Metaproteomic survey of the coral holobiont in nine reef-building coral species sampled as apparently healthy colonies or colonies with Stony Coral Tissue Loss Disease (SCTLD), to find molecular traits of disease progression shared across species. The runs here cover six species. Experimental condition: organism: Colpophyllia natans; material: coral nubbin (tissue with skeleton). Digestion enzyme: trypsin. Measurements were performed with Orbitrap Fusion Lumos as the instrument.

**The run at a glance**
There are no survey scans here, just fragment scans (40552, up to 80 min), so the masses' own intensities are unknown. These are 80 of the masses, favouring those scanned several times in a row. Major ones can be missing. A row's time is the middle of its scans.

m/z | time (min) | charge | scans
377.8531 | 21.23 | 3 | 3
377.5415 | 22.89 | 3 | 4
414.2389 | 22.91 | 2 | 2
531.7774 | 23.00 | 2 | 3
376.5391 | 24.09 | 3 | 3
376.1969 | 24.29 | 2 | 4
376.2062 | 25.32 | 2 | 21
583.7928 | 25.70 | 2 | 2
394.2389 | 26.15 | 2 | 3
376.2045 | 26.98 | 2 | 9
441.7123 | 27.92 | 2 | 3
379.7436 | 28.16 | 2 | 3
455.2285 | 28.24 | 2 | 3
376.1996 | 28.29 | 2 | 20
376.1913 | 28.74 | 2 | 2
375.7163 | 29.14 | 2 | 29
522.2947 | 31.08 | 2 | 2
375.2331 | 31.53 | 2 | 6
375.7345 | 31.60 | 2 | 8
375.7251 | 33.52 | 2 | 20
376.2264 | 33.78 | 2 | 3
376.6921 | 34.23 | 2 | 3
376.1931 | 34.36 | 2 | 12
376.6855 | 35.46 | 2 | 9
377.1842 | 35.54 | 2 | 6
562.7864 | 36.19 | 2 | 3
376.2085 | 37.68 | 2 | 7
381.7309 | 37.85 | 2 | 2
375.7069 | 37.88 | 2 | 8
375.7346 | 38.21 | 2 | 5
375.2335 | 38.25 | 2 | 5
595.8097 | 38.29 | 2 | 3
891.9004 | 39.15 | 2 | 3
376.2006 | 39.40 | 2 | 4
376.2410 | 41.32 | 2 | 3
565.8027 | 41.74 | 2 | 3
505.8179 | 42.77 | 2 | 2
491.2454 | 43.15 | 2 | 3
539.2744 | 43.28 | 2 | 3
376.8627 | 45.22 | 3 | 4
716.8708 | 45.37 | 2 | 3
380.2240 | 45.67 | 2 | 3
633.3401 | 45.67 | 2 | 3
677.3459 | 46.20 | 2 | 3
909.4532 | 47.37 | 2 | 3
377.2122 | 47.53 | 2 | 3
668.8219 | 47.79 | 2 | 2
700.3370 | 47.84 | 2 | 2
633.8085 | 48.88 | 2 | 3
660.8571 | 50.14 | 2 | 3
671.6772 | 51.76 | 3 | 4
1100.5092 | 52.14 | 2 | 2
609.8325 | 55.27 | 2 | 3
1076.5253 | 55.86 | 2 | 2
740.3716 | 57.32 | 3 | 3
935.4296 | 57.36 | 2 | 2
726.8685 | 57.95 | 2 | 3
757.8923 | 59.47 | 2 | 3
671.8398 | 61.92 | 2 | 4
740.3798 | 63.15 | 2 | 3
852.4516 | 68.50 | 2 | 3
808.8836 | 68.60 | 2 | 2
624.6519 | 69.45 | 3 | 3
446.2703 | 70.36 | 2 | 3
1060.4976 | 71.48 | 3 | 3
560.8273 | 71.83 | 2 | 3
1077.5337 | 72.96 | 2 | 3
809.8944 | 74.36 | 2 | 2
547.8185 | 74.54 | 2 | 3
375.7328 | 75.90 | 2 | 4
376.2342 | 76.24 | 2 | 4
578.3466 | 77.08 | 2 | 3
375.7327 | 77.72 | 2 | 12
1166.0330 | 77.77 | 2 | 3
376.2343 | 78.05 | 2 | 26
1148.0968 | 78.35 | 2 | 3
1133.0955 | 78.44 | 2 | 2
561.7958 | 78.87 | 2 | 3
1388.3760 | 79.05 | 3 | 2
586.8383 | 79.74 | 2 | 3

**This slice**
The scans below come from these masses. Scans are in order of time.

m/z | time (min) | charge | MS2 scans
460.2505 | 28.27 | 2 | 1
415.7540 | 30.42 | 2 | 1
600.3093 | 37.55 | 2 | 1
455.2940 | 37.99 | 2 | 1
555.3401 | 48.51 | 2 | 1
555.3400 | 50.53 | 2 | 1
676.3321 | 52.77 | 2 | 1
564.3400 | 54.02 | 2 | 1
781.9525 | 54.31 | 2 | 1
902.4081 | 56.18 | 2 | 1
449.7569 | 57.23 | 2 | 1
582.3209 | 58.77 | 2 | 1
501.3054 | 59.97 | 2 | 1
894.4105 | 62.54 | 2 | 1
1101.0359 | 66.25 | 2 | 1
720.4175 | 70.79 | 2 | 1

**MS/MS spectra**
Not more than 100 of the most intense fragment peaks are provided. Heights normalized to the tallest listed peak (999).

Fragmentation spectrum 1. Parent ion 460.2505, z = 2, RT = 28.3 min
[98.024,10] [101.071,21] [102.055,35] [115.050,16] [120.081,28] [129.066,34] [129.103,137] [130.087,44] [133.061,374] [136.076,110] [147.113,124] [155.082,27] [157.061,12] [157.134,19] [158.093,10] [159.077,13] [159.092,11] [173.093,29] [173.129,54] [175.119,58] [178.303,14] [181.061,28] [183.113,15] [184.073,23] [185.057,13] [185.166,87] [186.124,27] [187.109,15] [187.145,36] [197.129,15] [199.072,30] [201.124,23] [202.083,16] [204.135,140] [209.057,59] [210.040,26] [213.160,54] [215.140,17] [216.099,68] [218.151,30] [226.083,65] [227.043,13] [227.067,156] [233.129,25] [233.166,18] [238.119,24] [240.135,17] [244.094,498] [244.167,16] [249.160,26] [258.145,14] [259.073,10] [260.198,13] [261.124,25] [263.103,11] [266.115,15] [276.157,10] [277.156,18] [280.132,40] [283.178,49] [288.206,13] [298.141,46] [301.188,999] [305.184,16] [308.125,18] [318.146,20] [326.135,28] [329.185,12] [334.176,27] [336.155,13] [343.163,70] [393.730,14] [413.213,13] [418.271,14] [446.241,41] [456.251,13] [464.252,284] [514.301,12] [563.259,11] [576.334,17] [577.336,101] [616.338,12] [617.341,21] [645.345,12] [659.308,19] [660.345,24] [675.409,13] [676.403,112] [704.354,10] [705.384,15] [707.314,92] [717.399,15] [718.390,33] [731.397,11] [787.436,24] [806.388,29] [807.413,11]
Peak labels: y1+ (147.113), y2+ (204.135), y3+ (301.188), y4+ (464.252), y5+ (577.336), y6+ (676.403), b2+ (244.094), b3+ (343.163), b4+ (456.251), y1-H2O+ (129.103), y1-NH3+ (130.087), y2-H2O+ (186.124), y2-NH3+ (187.109), y3-H2O+ (283.178), y4-H2O+ (446.241), y7-NH3+ (787.436), b2-H2O+ (226.083), b2-NH3+ (227.067), b3-NH3+ (326.135), a2+ (216.099), internal PG (155.082), internal VI-CO (185.166), internal VI (213.160), internal YP-CO (233.129), internal IY-CO (249.160), internal YP (261.124), internal IY (277.156), internal YPG (318.146), imm Q (101.071), imm Y (136.076)
Leading candidate: DQVIYPGK
ID confidence: 0.99
Also possible: nothing close

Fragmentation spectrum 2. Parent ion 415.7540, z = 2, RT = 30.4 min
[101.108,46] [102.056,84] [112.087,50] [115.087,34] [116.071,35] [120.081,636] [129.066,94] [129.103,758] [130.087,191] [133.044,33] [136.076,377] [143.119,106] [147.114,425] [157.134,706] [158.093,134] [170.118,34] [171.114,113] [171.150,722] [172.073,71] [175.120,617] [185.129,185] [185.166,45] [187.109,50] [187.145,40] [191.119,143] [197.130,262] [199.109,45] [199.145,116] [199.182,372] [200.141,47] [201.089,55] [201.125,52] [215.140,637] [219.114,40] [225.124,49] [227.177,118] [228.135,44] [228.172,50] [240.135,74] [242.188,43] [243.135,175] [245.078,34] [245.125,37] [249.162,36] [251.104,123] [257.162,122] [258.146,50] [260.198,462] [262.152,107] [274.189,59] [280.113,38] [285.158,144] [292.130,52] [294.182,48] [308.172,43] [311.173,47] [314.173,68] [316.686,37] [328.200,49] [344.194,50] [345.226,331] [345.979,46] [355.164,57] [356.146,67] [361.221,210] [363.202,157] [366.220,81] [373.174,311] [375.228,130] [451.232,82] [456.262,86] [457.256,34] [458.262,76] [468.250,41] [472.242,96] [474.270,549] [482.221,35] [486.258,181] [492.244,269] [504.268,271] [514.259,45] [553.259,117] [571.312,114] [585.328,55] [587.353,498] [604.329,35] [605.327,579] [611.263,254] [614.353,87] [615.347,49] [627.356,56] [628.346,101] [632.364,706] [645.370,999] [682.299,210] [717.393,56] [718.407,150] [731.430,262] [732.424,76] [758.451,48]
Peak labels: y1+ (147.114), y2+ (260.198), y3+ (375.228), b2+ (215.140), b5+ (571.312), y1-H2O+ (129.103), y1-NH3+ (130.087), y2-H2O+ (242.188), y4-NH3+ (486.258), b2-H2O+ (197.130), a2+ (187.145), imm K (101.108)
Leading candidate: ITLQDLK
ID confidence: 0.50
Also possible: KVVEDLK (0.05)

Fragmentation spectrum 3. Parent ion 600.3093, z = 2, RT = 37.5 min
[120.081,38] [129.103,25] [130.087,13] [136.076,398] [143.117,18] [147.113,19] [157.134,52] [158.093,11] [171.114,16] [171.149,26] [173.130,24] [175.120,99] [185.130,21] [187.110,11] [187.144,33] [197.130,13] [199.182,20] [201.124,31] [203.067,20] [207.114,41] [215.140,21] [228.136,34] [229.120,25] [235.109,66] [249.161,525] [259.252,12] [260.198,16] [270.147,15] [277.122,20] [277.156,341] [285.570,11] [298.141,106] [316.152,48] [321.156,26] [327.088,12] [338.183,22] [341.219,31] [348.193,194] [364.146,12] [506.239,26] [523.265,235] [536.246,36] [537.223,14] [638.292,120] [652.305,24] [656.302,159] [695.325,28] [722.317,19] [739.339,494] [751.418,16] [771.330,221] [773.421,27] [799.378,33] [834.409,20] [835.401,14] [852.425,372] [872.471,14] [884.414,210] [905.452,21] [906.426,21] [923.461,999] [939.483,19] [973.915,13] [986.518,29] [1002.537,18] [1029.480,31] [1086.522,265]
Peak labels: y1+ (175.120), y2+ (338.183), y4+ (523.265), y5+ (638.292), y6+ (739.339), y7+ (852.425), y8+ (923.461), y9+ (1086.522), b2+ (277.156), b3+ (348.193), y1-NH3+ (158.093), y2-NH3+ (321.156), y4-NH3+ (506.239), y6-NH3+ (722.317), y7-H2O+ (834.409), y7-NH3+ (835.401), y8-H2O+ (905.452), a2+ (249.161), internal AI-CO (157.134), internal AI (185.130), internal IT-CO (187.144), internal IT-H2O (197.130), internal YA-CO (207.114), internal IT (215.140), internal YA (235.109), imm Y (136.076)
Leading candidate: IYAITDNAYR
ID confidence: 0.99
Also possible: nothing close

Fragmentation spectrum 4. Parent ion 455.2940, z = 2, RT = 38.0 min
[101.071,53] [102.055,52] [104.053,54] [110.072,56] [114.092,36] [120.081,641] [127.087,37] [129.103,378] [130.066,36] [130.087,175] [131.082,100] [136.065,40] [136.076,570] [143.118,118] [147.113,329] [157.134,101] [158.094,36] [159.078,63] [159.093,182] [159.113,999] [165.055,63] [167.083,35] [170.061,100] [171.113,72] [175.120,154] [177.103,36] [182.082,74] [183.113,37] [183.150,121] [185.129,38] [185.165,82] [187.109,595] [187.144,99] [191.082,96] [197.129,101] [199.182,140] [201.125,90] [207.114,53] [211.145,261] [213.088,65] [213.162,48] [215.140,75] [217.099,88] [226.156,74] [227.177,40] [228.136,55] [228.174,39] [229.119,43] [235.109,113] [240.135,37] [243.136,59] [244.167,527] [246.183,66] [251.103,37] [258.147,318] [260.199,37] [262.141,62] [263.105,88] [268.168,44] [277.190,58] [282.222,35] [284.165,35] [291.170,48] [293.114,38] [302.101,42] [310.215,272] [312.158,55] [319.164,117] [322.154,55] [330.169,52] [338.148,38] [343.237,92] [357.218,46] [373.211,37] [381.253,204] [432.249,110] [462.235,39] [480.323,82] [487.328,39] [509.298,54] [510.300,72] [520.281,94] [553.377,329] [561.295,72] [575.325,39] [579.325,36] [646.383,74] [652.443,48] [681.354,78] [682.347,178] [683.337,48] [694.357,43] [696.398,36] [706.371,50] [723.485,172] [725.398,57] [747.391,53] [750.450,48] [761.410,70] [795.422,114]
Peak labels: y1+ (147.113), y2+ (244.167), y3+ (343.237), y5+ (553.377), y5++ (277.190), y6+ (652.443), y7+ (723.485), b2+ (187.109), b3+ (258.147), b4+ (357.218), y1-H2O+ (129.103), y1-NH3+ (130.087), y2-H2O+ (226.156), b3-H2O+ (240.135), a2+ (159.113), internal AVP (268.168), internal VPI (310.215), internal AVPI (381.253)
Leading candidate: SVAVPIVPK
ID confidence: 0.98
Also possible: nothing close

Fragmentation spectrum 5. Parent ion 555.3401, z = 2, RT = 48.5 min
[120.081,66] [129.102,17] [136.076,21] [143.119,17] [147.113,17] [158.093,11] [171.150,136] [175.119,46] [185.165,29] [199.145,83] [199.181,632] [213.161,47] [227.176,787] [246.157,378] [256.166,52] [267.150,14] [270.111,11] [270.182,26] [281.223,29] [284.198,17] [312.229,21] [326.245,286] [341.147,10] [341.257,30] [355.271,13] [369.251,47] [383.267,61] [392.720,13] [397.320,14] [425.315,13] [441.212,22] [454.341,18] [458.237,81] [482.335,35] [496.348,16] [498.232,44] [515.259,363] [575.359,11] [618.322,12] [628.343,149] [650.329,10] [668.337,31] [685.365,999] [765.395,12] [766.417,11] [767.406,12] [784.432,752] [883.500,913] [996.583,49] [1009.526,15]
Peak labels: y1+ (175.119), y2+ (246.157), y4+ (458.237), y5+ (515.259), y6+ (628.343), y7+ (685.365), y8+ (784.432), y8++ (392.720), y9+ (883.500), y10+ (996.583), b2+ (227.176), b3+ (326.245), b4+ (425.315), b5+ (482.335), y1-NH3+ (158.093), y4-NH3+ (441.212), y5-NH3+ (498.232), y7-NH3+ (668.337), y8-H2O+ (766.417), y8-NH3+ (767.406), a2+ (199.181), a4+ (397.320), a5+ (454.341), internal VV-CO (171.150), internal IV-CO (185.165), internal VV (199.145), internal IV (213.161), internal VVG (256.166), internal GPD (270.111), internal VGI (270.182), internal IVV (312.229), internal GPDA (341.147), internal IVVG (369.251)
Leading candidate: IIVVGIGPDAR
ID confidence: 0.99
Also possible: nothing close

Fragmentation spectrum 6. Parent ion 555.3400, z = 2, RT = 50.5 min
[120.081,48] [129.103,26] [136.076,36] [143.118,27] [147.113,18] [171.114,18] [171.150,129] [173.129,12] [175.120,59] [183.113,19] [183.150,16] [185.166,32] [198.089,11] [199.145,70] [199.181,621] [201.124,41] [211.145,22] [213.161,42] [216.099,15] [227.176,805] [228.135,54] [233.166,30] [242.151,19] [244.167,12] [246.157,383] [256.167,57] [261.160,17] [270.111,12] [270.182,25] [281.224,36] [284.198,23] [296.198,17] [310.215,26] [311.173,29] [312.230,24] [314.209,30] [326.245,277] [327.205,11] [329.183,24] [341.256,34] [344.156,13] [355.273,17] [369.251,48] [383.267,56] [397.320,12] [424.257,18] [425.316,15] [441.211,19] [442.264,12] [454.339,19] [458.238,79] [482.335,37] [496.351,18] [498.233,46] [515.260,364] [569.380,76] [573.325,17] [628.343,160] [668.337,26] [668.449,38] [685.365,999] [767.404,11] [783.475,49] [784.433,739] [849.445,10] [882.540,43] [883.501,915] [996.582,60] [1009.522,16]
Same precursor as scan 5, but 2 min later. Recurring here: that scan's y2+, y4+, y5+, y6+, y7+, y8+, y9+ and y10+.
Peak labels: y1+ (175.120), y2+ (246.157), y4+ (458.238), y5+ (515.260), y6+ (628.343), y7+ (685.365), y8+ (784.433), y9+ (883.501), y10+ (996.582), b2+ (227.176), b3+ (326.245), b4+ (425.316), b5+ (482.335), y3-NH3+ (344.156), y4-NH3+ (441.211), y5-NH3+ (498.233), y7-NH3+ (668.337), y8-NH3+ (767.404), a2+ (199.181), a4+ (397.320), a5+ (454.339), internal GI-CO (143.118), internal GI (171.114), internal VV-CO (171.150), internal IV-CO (185.166), internal VV (199.145), internal IV (213.161), internal GIG (228.135), internal VVG (256.167), internal GPD (270.111), internal VGI (270.182), internal IVV (312.230), internal VGIG (327.205), internal IVVG (369.251)
Leading candidate: IIVVGIGPDAR
ID confidence: 0.99
Also possible: nothing close

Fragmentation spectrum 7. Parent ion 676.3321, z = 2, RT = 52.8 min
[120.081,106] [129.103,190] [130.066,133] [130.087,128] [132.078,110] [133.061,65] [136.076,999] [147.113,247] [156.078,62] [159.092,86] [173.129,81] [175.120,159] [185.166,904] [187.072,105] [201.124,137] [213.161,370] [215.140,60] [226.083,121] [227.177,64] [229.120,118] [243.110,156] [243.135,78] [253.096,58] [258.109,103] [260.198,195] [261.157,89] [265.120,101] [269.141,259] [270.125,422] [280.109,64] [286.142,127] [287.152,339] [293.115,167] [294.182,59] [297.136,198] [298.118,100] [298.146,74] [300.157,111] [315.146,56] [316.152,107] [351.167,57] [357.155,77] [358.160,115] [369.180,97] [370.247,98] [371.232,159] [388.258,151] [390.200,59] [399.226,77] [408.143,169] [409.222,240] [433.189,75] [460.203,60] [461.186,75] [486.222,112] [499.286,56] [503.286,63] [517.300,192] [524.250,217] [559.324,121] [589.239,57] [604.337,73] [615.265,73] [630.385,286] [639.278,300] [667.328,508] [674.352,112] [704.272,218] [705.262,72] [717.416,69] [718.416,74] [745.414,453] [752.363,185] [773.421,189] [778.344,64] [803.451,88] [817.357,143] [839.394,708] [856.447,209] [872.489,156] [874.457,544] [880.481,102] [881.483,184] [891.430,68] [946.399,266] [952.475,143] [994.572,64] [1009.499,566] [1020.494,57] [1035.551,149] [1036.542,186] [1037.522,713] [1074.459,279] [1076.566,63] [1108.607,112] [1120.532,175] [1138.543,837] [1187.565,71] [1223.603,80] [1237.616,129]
Peak labels: y1+ (147.113), y2+ (260.198), y3+ (388.258), y4+ (517.300), y5+ (630.385), y6+ (745.414), y7+ (874.457), y8+ (1037.522), y9+ (1223.603), b2+ (315.146), y1-H2O+ (129.103), y1-NH3+ (130.087), y3-H2O+ (370.247), y3-NH3+ (371.232), y4-H2O+ (499.286), y7-H2O+ (856.447), y8-NH3+ (1020.494), b2-H2O+ (297.136), b2-NH3+ (298.118), b3-H2O+ (460.203), b3-NH3+ (461.186), b4-H2O+ (589.239), b5-H2O+ (704.272), b5-NH3+ (705.262), b6-H2O+ (817.357), b7-H2O+ (946.399), b8-H2O+ (1074.459), a2+ (287.152), parent-H2O++ (667.328), internal EDL (358.160), internal YED (408.143), internal DLEQ (486.222), imm Y (136.076), imm W (159.092)
Leading candidate: QWYEDLEQIK
ID confidence: 0.99
Also possible: nothing close

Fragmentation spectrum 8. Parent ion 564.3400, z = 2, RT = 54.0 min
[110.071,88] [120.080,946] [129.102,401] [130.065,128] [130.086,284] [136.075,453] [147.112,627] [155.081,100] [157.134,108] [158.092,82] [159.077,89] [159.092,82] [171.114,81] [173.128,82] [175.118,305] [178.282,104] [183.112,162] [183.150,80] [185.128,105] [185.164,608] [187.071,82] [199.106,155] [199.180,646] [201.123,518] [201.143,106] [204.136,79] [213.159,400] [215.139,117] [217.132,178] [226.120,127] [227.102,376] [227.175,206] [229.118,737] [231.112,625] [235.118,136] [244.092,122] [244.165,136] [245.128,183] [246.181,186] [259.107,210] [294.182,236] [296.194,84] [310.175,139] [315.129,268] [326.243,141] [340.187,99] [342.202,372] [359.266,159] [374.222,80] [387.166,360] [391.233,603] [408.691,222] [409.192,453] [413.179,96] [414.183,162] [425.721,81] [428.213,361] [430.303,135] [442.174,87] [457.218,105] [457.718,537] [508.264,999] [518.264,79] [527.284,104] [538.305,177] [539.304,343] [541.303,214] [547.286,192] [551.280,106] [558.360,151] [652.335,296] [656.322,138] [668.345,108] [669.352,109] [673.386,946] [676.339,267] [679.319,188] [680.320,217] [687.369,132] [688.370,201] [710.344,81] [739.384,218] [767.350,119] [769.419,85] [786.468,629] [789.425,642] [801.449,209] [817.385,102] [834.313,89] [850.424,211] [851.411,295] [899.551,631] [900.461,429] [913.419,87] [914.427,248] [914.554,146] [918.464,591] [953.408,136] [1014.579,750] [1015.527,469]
Peak labels: y1+ (147.112), y2+ (246.181), y3+ (359.266), y4+ (430.303), y5+ (558.360), y6+ (673.386), y7+ (786.468), y8+ (899.551), y9+ (1014.579), b2+ (229.118), b3+ (342.202), b7+ (769.419), y1-H2O+ (129.102), y1-NH3+ (130.086), a2+ (201.123), internal DQA (315.129), internal IDQA (428.213)
Leading candidate: IDLIDQALVK
ID confidence: 0.99
Also possible: nothing close

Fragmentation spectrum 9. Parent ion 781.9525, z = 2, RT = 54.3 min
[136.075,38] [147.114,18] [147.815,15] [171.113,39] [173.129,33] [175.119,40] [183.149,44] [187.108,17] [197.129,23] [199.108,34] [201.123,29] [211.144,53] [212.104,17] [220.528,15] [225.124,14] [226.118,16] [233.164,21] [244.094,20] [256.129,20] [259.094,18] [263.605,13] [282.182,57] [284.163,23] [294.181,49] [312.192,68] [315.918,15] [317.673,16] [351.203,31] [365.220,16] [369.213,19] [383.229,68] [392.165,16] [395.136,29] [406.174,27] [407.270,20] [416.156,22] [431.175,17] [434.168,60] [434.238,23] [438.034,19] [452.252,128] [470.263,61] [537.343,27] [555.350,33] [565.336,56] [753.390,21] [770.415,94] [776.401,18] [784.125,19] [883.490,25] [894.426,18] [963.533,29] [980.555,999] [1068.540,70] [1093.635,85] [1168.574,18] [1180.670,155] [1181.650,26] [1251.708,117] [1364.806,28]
Peak labels: y1+ (175.119), y7+ (770.415), y9+ (980.555), y10+ (1093.635), y11+ (1180.670), y12+ (1251.708), b2+ (199.108), b3+ (312.192), b4+ (383.229), b5+ (470.263), y7-NH3+ (753.390), y9-NH3+ (963.533), b3-H2O+ (294.181), b4-H2O+ (365.220), b5-H2O+ (452.252), b6-H2O+ (565.336), a2+ (171.113), internal SI-CO (173.129), internal PI-CO (183.149), internal SI (201.123), internal PI (211.144), internal NE (244.094), internal PIA (282.182), internal PIAS (369.213)
Leading candidate: TPIASIPLPGNEVVR
ID confidence: 0.99
Also possible: nothing close

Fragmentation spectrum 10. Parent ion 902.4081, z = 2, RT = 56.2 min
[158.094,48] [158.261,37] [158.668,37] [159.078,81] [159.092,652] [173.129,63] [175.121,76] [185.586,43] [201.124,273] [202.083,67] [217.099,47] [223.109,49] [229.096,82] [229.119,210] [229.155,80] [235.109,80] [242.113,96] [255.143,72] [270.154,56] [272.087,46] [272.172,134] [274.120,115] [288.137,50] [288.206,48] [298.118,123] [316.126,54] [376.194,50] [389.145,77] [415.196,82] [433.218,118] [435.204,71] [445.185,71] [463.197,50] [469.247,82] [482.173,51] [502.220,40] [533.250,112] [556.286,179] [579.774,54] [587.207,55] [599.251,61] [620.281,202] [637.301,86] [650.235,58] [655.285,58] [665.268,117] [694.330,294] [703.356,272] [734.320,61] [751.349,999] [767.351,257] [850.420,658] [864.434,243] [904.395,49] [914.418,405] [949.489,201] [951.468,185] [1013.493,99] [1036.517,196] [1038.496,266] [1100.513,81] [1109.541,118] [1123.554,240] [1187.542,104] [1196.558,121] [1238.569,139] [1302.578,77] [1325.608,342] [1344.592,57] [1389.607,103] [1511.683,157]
Peak labels: y1+ (175.121), y2+ (272.172), y5+ (533.250), y6+ (620.281), y7+ (767.351), y8+ (914.418), y9+ (1013.493), y10+ (1100.513), y11+ (1187.542), y12+ (1302.578), y13+ (1389.607), b2+ (229.119), b3+ (415.196), y1-NH3+ (158.094), y2-NH3+ (255.143), y6-CH4SO+ (556.286), y7-CH4SO+ (703.356), y8-CH4SO+ (850.420), y9-CH4SO+ (949.489), y10-CH4SO+ (1036.517), y11-CH4SO+ (1123.554), y13-CH4SO+ (1325.608), y14-CH4SO+ (1511.683), b5-H2O+ (599.251), a2+ (201.124), internal SGG (202.083), internal WSD (389.145), imm W (159.092)
Leading candidate: VEWSDSSVFFSGGM(ox)PR
ID confidence: 0.99
Also possible: nothing close

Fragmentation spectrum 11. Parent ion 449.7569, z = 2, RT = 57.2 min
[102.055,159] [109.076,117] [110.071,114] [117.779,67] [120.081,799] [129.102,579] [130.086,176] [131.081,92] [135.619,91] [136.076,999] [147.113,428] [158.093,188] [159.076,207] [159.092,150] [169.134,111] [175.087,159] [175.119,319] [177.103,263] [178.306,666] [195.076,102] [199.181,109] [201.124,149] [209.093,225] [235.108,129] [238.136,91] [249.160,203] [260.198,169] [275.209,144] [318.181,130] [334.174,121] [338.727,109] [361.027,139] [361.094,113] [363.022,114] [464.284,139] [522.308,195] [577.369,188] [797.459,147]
Peak labels: y1+ (147.113), y2+ (260.198), y4+ (464.284), y5+ (577.369), y7+ (797.459), b2+ (159.076), y1-H2O+ (129.102), y1-NH3+ (130.086), a2+ (131.081), internal LGF (318.181), internal GYL (334.174), imm F (120.081), imm Y (136.076)
Leading candidate: TGYLGFIK
ID confidence: 0.95
Also possible: nothing close

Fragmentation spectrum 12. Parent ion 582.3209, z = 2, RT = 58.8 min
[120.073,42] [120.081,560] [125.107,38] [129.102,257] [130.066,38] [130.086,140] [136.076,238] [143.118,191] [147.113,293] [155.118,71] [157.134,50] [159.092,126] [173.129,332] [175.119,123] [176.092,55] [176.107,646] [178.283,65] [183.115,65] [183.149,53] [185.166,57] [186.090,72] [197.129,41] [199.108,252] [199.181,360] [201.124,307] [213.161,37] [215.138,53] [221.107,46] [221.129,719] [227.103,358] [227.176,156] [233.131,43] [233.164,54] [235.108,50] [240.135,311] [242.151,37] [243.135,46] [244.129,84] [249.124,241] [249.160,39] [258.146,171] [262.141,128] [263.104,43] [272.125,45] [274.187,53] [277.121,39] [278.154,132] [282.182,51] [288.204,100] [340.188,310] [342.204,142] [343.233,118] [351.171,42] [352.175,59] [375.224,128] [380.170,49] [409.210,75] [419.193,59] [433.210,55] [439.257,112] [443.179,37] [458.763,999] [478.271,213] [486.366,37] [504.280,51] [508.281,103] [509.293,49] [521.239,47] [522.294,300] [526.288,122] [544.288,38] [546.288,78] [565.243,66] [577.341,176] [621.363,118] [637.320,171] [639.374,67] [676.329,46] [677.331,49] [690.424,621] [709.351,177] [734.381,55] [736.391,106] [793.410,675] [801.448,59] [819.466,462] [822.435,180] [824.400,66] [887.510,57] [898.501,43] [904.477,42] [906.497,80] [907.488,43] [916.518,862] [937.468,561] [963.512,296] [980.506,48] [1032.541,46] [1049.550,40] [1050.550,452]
Peak labels: y1+ (147.113), y2+ (262.141), y3+ (375.224), y4+ (522.294), y5+ (637.320), y6+ (736.391), y7+ (793.410), y8+ (906.497), y9+ (963.512), y10+ (1050.550), b2+ (201.124), b3+ (258.146), y1-H2O+ (129.102), y1-NH3+ (130.086), y2-H2O+ (244.129), y4-H2O+ (504.280), y10-H2O+ (1032.541), b2-H2O+ (183.115), b3-H2O+ (240.135), a2+ (173.129), internal GVD (272.125), internal GVDF (419.193), imm F (120.081)
Leading candidate: LSGIGVDFLDK
ID confidence: 0.99
Also possible: nothing close

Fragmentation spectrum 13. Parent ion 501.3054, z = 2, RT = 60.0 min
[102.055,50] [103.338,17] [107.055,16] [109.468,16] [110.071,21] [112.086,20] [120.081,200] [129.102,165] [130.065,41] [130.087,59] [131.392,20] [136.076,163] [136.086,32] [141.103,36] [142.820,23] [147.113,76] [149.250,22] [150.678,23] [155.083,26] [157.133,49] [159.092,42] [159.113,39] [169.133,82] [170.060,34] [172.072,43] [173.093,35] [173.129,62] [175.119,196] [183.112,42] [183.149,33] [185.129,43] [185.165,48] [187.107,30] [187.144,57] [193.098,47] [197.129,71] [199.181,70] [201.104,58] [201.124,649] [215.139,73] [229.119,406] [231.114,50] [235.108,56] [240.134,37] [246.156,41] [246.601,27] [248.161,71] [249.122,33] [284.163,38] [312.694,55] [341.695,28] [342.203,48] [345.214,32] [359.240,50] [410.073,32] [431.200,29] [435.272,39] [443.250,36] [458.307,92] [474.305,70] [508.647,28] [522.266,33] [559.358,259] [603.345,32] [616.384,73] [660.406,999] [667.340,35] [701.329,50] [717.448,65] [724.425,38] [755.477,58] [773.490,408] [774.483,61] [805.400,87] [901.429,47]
Peak labels: y1+ (175.119), y2+ (246.156), y3+ (359.240), y4+ (458.307), y5+ (559.358), y6+ (660.406), y7+ (773.490), b2+ (229.119), b3+ (342.203), b4+ (443.250), y7-H2O+ (755.477), y8-NH3++ (435.272), a2+ (201.124), internal LA-CO (157.133), internal LA (185.129), internal IT-CO (187.144), internal IT-H2O (197.129), internal IT (215.139), imm R-NH3 (112.086)
Leading candidate: DLITTVLAR
ID confidence: 0.99
Also possible: nothing close

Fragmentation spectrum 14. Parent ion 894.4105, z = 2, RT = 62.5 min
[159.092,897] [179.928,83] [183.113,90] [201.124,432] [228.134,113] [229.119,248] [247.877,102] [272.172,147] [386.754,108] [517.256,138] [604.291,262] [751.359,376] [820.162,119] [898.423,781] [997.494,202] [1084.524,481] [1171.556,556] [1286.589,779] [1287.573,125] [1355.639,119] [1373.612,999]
Against scan 10, the neutral mass is about 16.00 Da lighter. Recurring here: scan 10's b2+ and y2+. Shifted by that mass: scan 10's y5+ to 517.256, y6+ to 604.291, y7+ to 751.359, y8+ to 898.423, y9+ to 997.494.
Peak labels: y2+ (272.172), y5+ (517.256), y6+ (604.291), y7+ (751.359), y8+ (898.423), y9+ (997.494), y10+ (1084.524), y11+ (1171.556), y12+ (1286.589), y13+ (1373.612), b2+ (229.119), a2+ (201.124), imm W (159.092)
Leading candidate: VEWSDSSVFFSGGMPR
ID confidence: 0.99
Also possible: nothing close

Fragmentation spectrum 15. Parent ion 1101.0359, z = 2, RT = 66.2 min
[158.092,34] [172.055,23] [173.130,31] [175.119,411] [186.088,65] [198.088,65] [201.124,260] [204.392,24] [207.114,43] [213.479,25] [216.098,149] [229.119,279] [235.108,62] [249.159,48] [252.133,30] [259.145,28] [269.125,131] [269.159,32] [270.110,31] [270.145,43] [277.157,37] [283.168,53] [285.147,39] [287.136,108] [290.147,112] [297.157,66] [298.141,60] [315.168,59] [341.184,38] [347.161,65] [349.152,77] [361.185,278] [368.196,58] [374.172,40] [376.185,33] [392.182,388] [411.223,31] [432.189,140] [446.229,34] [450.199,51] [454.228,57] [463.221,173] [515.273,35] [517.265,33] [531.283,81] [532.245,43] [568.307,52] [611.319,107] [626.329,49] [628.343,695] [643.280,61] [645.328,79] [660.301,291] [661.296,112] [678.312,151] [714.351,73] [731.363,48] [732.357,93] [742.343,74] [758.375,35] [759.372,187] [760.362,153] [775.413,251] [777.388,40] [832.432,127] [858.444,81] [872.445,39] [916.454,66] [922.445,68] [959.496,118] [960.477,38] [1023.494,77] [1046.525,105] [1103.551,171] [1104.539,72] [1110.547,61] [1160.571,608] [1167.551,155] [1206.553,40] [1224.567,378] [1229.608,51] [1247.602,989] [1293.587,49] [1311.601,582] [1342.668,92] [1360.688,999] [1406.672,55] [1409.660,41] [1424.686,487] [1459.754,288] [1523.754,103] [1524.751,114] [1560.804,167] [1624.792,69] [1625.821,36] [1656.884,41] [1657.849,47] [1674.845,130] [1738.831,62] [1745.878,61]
Peak labels: y1+ (175.119), y2+ (290.147), y3+ (361.185), y5+ (531.283), y6+ (628.343), y7+ (775.413), y8+ (922.445), y9+ (1023.494), y11+ (1167.551), y12+ (1224.567), y13+ (1311.601), y14+ (1424.686), y15+ (1523.754), y16+ (1624.792), y17+ (1738.831), b2+ (229.119), b3+ (392.182), b4+ (463.221), b6+ (678.312), b7+ (777.388), y1-NH3+ (158.092), y6-NH3+ (611.319), y7-NH3+ (758.375), y8-CH4SO+ (858.444), y10-CH4SO+ (1046.525), y11-CH4SO+ (1103.551), y12-H2O+ (1206.553), y13-CH4SO+ (1247.602), y13-H2O+ (1293.587), y14-CH4SO+ (1360.688), y14-H2O+ (1406.672), y15-CH4SO+ (1459.754), y16-CH4SO+ (1560.804), y17-CH4SO+ (1674.845), y18-CH4SO+ (1745.878), b3-H2O+ (374.172), b6-H2O+ (660.301), b7-H2O+ (759.372), b7-NH3+ (760.362), b8-H2O+ (872.445), b9-H2O+ (959.496), b9-NH3+ (960.477), b12-H2O+ (1160.571), a2+ (201.124), internal AN (186.088), internal NT-H2O (198.088), internal YA-CO (207.114), internal NT (216.098), internal YA (235.108), internal LY-CO (249.159), internal ANT-H2O (269.125), internal LY (277.157), internal ANT (287.136), internal NTV-H2O (297.157), internal NTV (315.168), internal YAN (349.152), internal YANT (450.199), internal PGIAD (454.228), y15+ iso1 (1524.751)
Leading candidate: DLYANTVLSGGSTM(ox)FPGIADR
ID confidence: 0.99
Also possible: nothing close

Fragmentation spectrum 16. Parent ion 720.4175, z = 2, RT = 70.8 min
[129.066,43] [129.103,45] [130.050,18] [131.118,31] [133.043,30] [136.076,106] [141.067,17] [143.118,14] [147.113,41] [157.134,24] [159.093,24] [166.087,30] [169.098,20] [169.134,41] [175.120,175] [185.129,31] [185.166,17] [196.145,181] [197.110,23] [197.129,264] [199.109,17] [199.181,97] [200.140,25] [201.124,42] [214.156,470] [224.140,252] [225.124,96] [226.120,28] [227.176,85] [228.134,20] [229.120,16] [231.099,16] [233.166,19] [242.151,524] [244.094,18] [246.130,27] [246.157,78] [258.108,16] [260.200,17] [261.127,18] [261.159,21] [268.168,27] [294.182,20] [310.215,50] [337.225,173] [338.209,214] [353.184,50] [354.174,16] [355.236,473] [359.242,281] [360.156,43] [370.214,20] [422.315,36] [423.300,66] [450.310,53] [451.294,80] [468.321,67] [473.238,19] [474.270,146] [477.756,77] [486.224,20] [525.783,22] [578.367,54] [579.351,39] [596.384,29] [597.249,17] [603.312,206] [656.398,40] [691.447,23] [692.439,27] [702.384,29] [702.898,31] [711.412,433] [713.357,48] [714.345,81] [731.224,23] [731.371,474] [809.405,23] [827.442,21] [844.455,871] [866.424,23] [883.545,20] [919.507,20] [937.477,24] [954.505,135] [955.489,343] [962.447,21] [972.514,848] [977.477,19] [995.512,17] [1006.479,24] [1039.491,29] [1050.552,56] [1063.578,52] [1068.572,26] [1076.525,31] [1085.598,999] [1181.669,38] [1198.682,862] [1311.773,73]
Peak labels: y1+ (175.120), y2+ (246.157), y3+ (359.242), y7+ (844.455), y8+ (972.514), y9+ (1085.598), y10+ (1198.682), y11+ (1311.773), y11++ (656.398), b2+ (242.151), b3+ (355.236), b4+ (468.321), b5+ (596.384), y7-NH3+ (827.442), y8-H2O+ (954.505), y8-NH3+ (955.489), y8-H2O++ (477.756), y9-NH3+ (1068.572), y10-NH3+ (1181.669), b2-H2O+ (224.140), b2-NH3+ (225.124), b3-H2O+ (337.225), b3-NH3+ (338.209), b4-H2O+ (450.310), b4-NH3+ (451.294), b5-H2O+ (578.367), b5-NH3+ (579.351), b9-H2O+ (1063.578), a2+ (214.156), parent-H2O++ (711.412), internal LA-CO (157.134), internal LA (185.129), internal IL-CO (199.181), internal IL (227.176), internal QE (258.108)
Leading candidate: QILLQEEARLAR
ID confidence: 0.50
Also possible: IQLLQEEARLAR (0.25)

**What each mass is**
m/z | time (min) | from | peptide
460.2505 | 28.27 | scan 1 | DQVIYPGK
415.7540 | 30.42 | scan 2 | ITLQDLK (uncertain)
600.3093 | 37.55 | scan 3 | IYAITDNAYR
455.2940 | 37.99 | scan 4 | SVAVPIVPK
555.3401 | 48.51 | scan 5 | IIVVGIGPDAR
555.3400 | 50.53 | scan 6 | IIVVGIGPDAR
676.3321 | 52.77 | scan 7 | QWYEDLEQIK
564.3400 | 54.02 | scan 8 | IDLIDQALVK
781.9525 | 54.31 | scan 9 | TPIASIPLPGNEVVR
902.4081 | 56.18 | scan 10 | VEWSDSSVFFSGGM(ox)PR
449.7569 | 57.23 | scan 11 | TGYLGFIK
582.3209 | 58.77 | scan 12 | LSGIGVDFLDK
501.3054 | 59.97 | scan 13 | DLITTVLAR
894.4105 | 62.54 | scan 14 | VEWSDSSVFFSGGMPR
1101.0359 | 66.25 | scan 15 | DLYANTVLSGGSTM(ox)FPGIADR
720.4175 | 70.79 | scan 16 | QILLQEEARLAR (uncertain)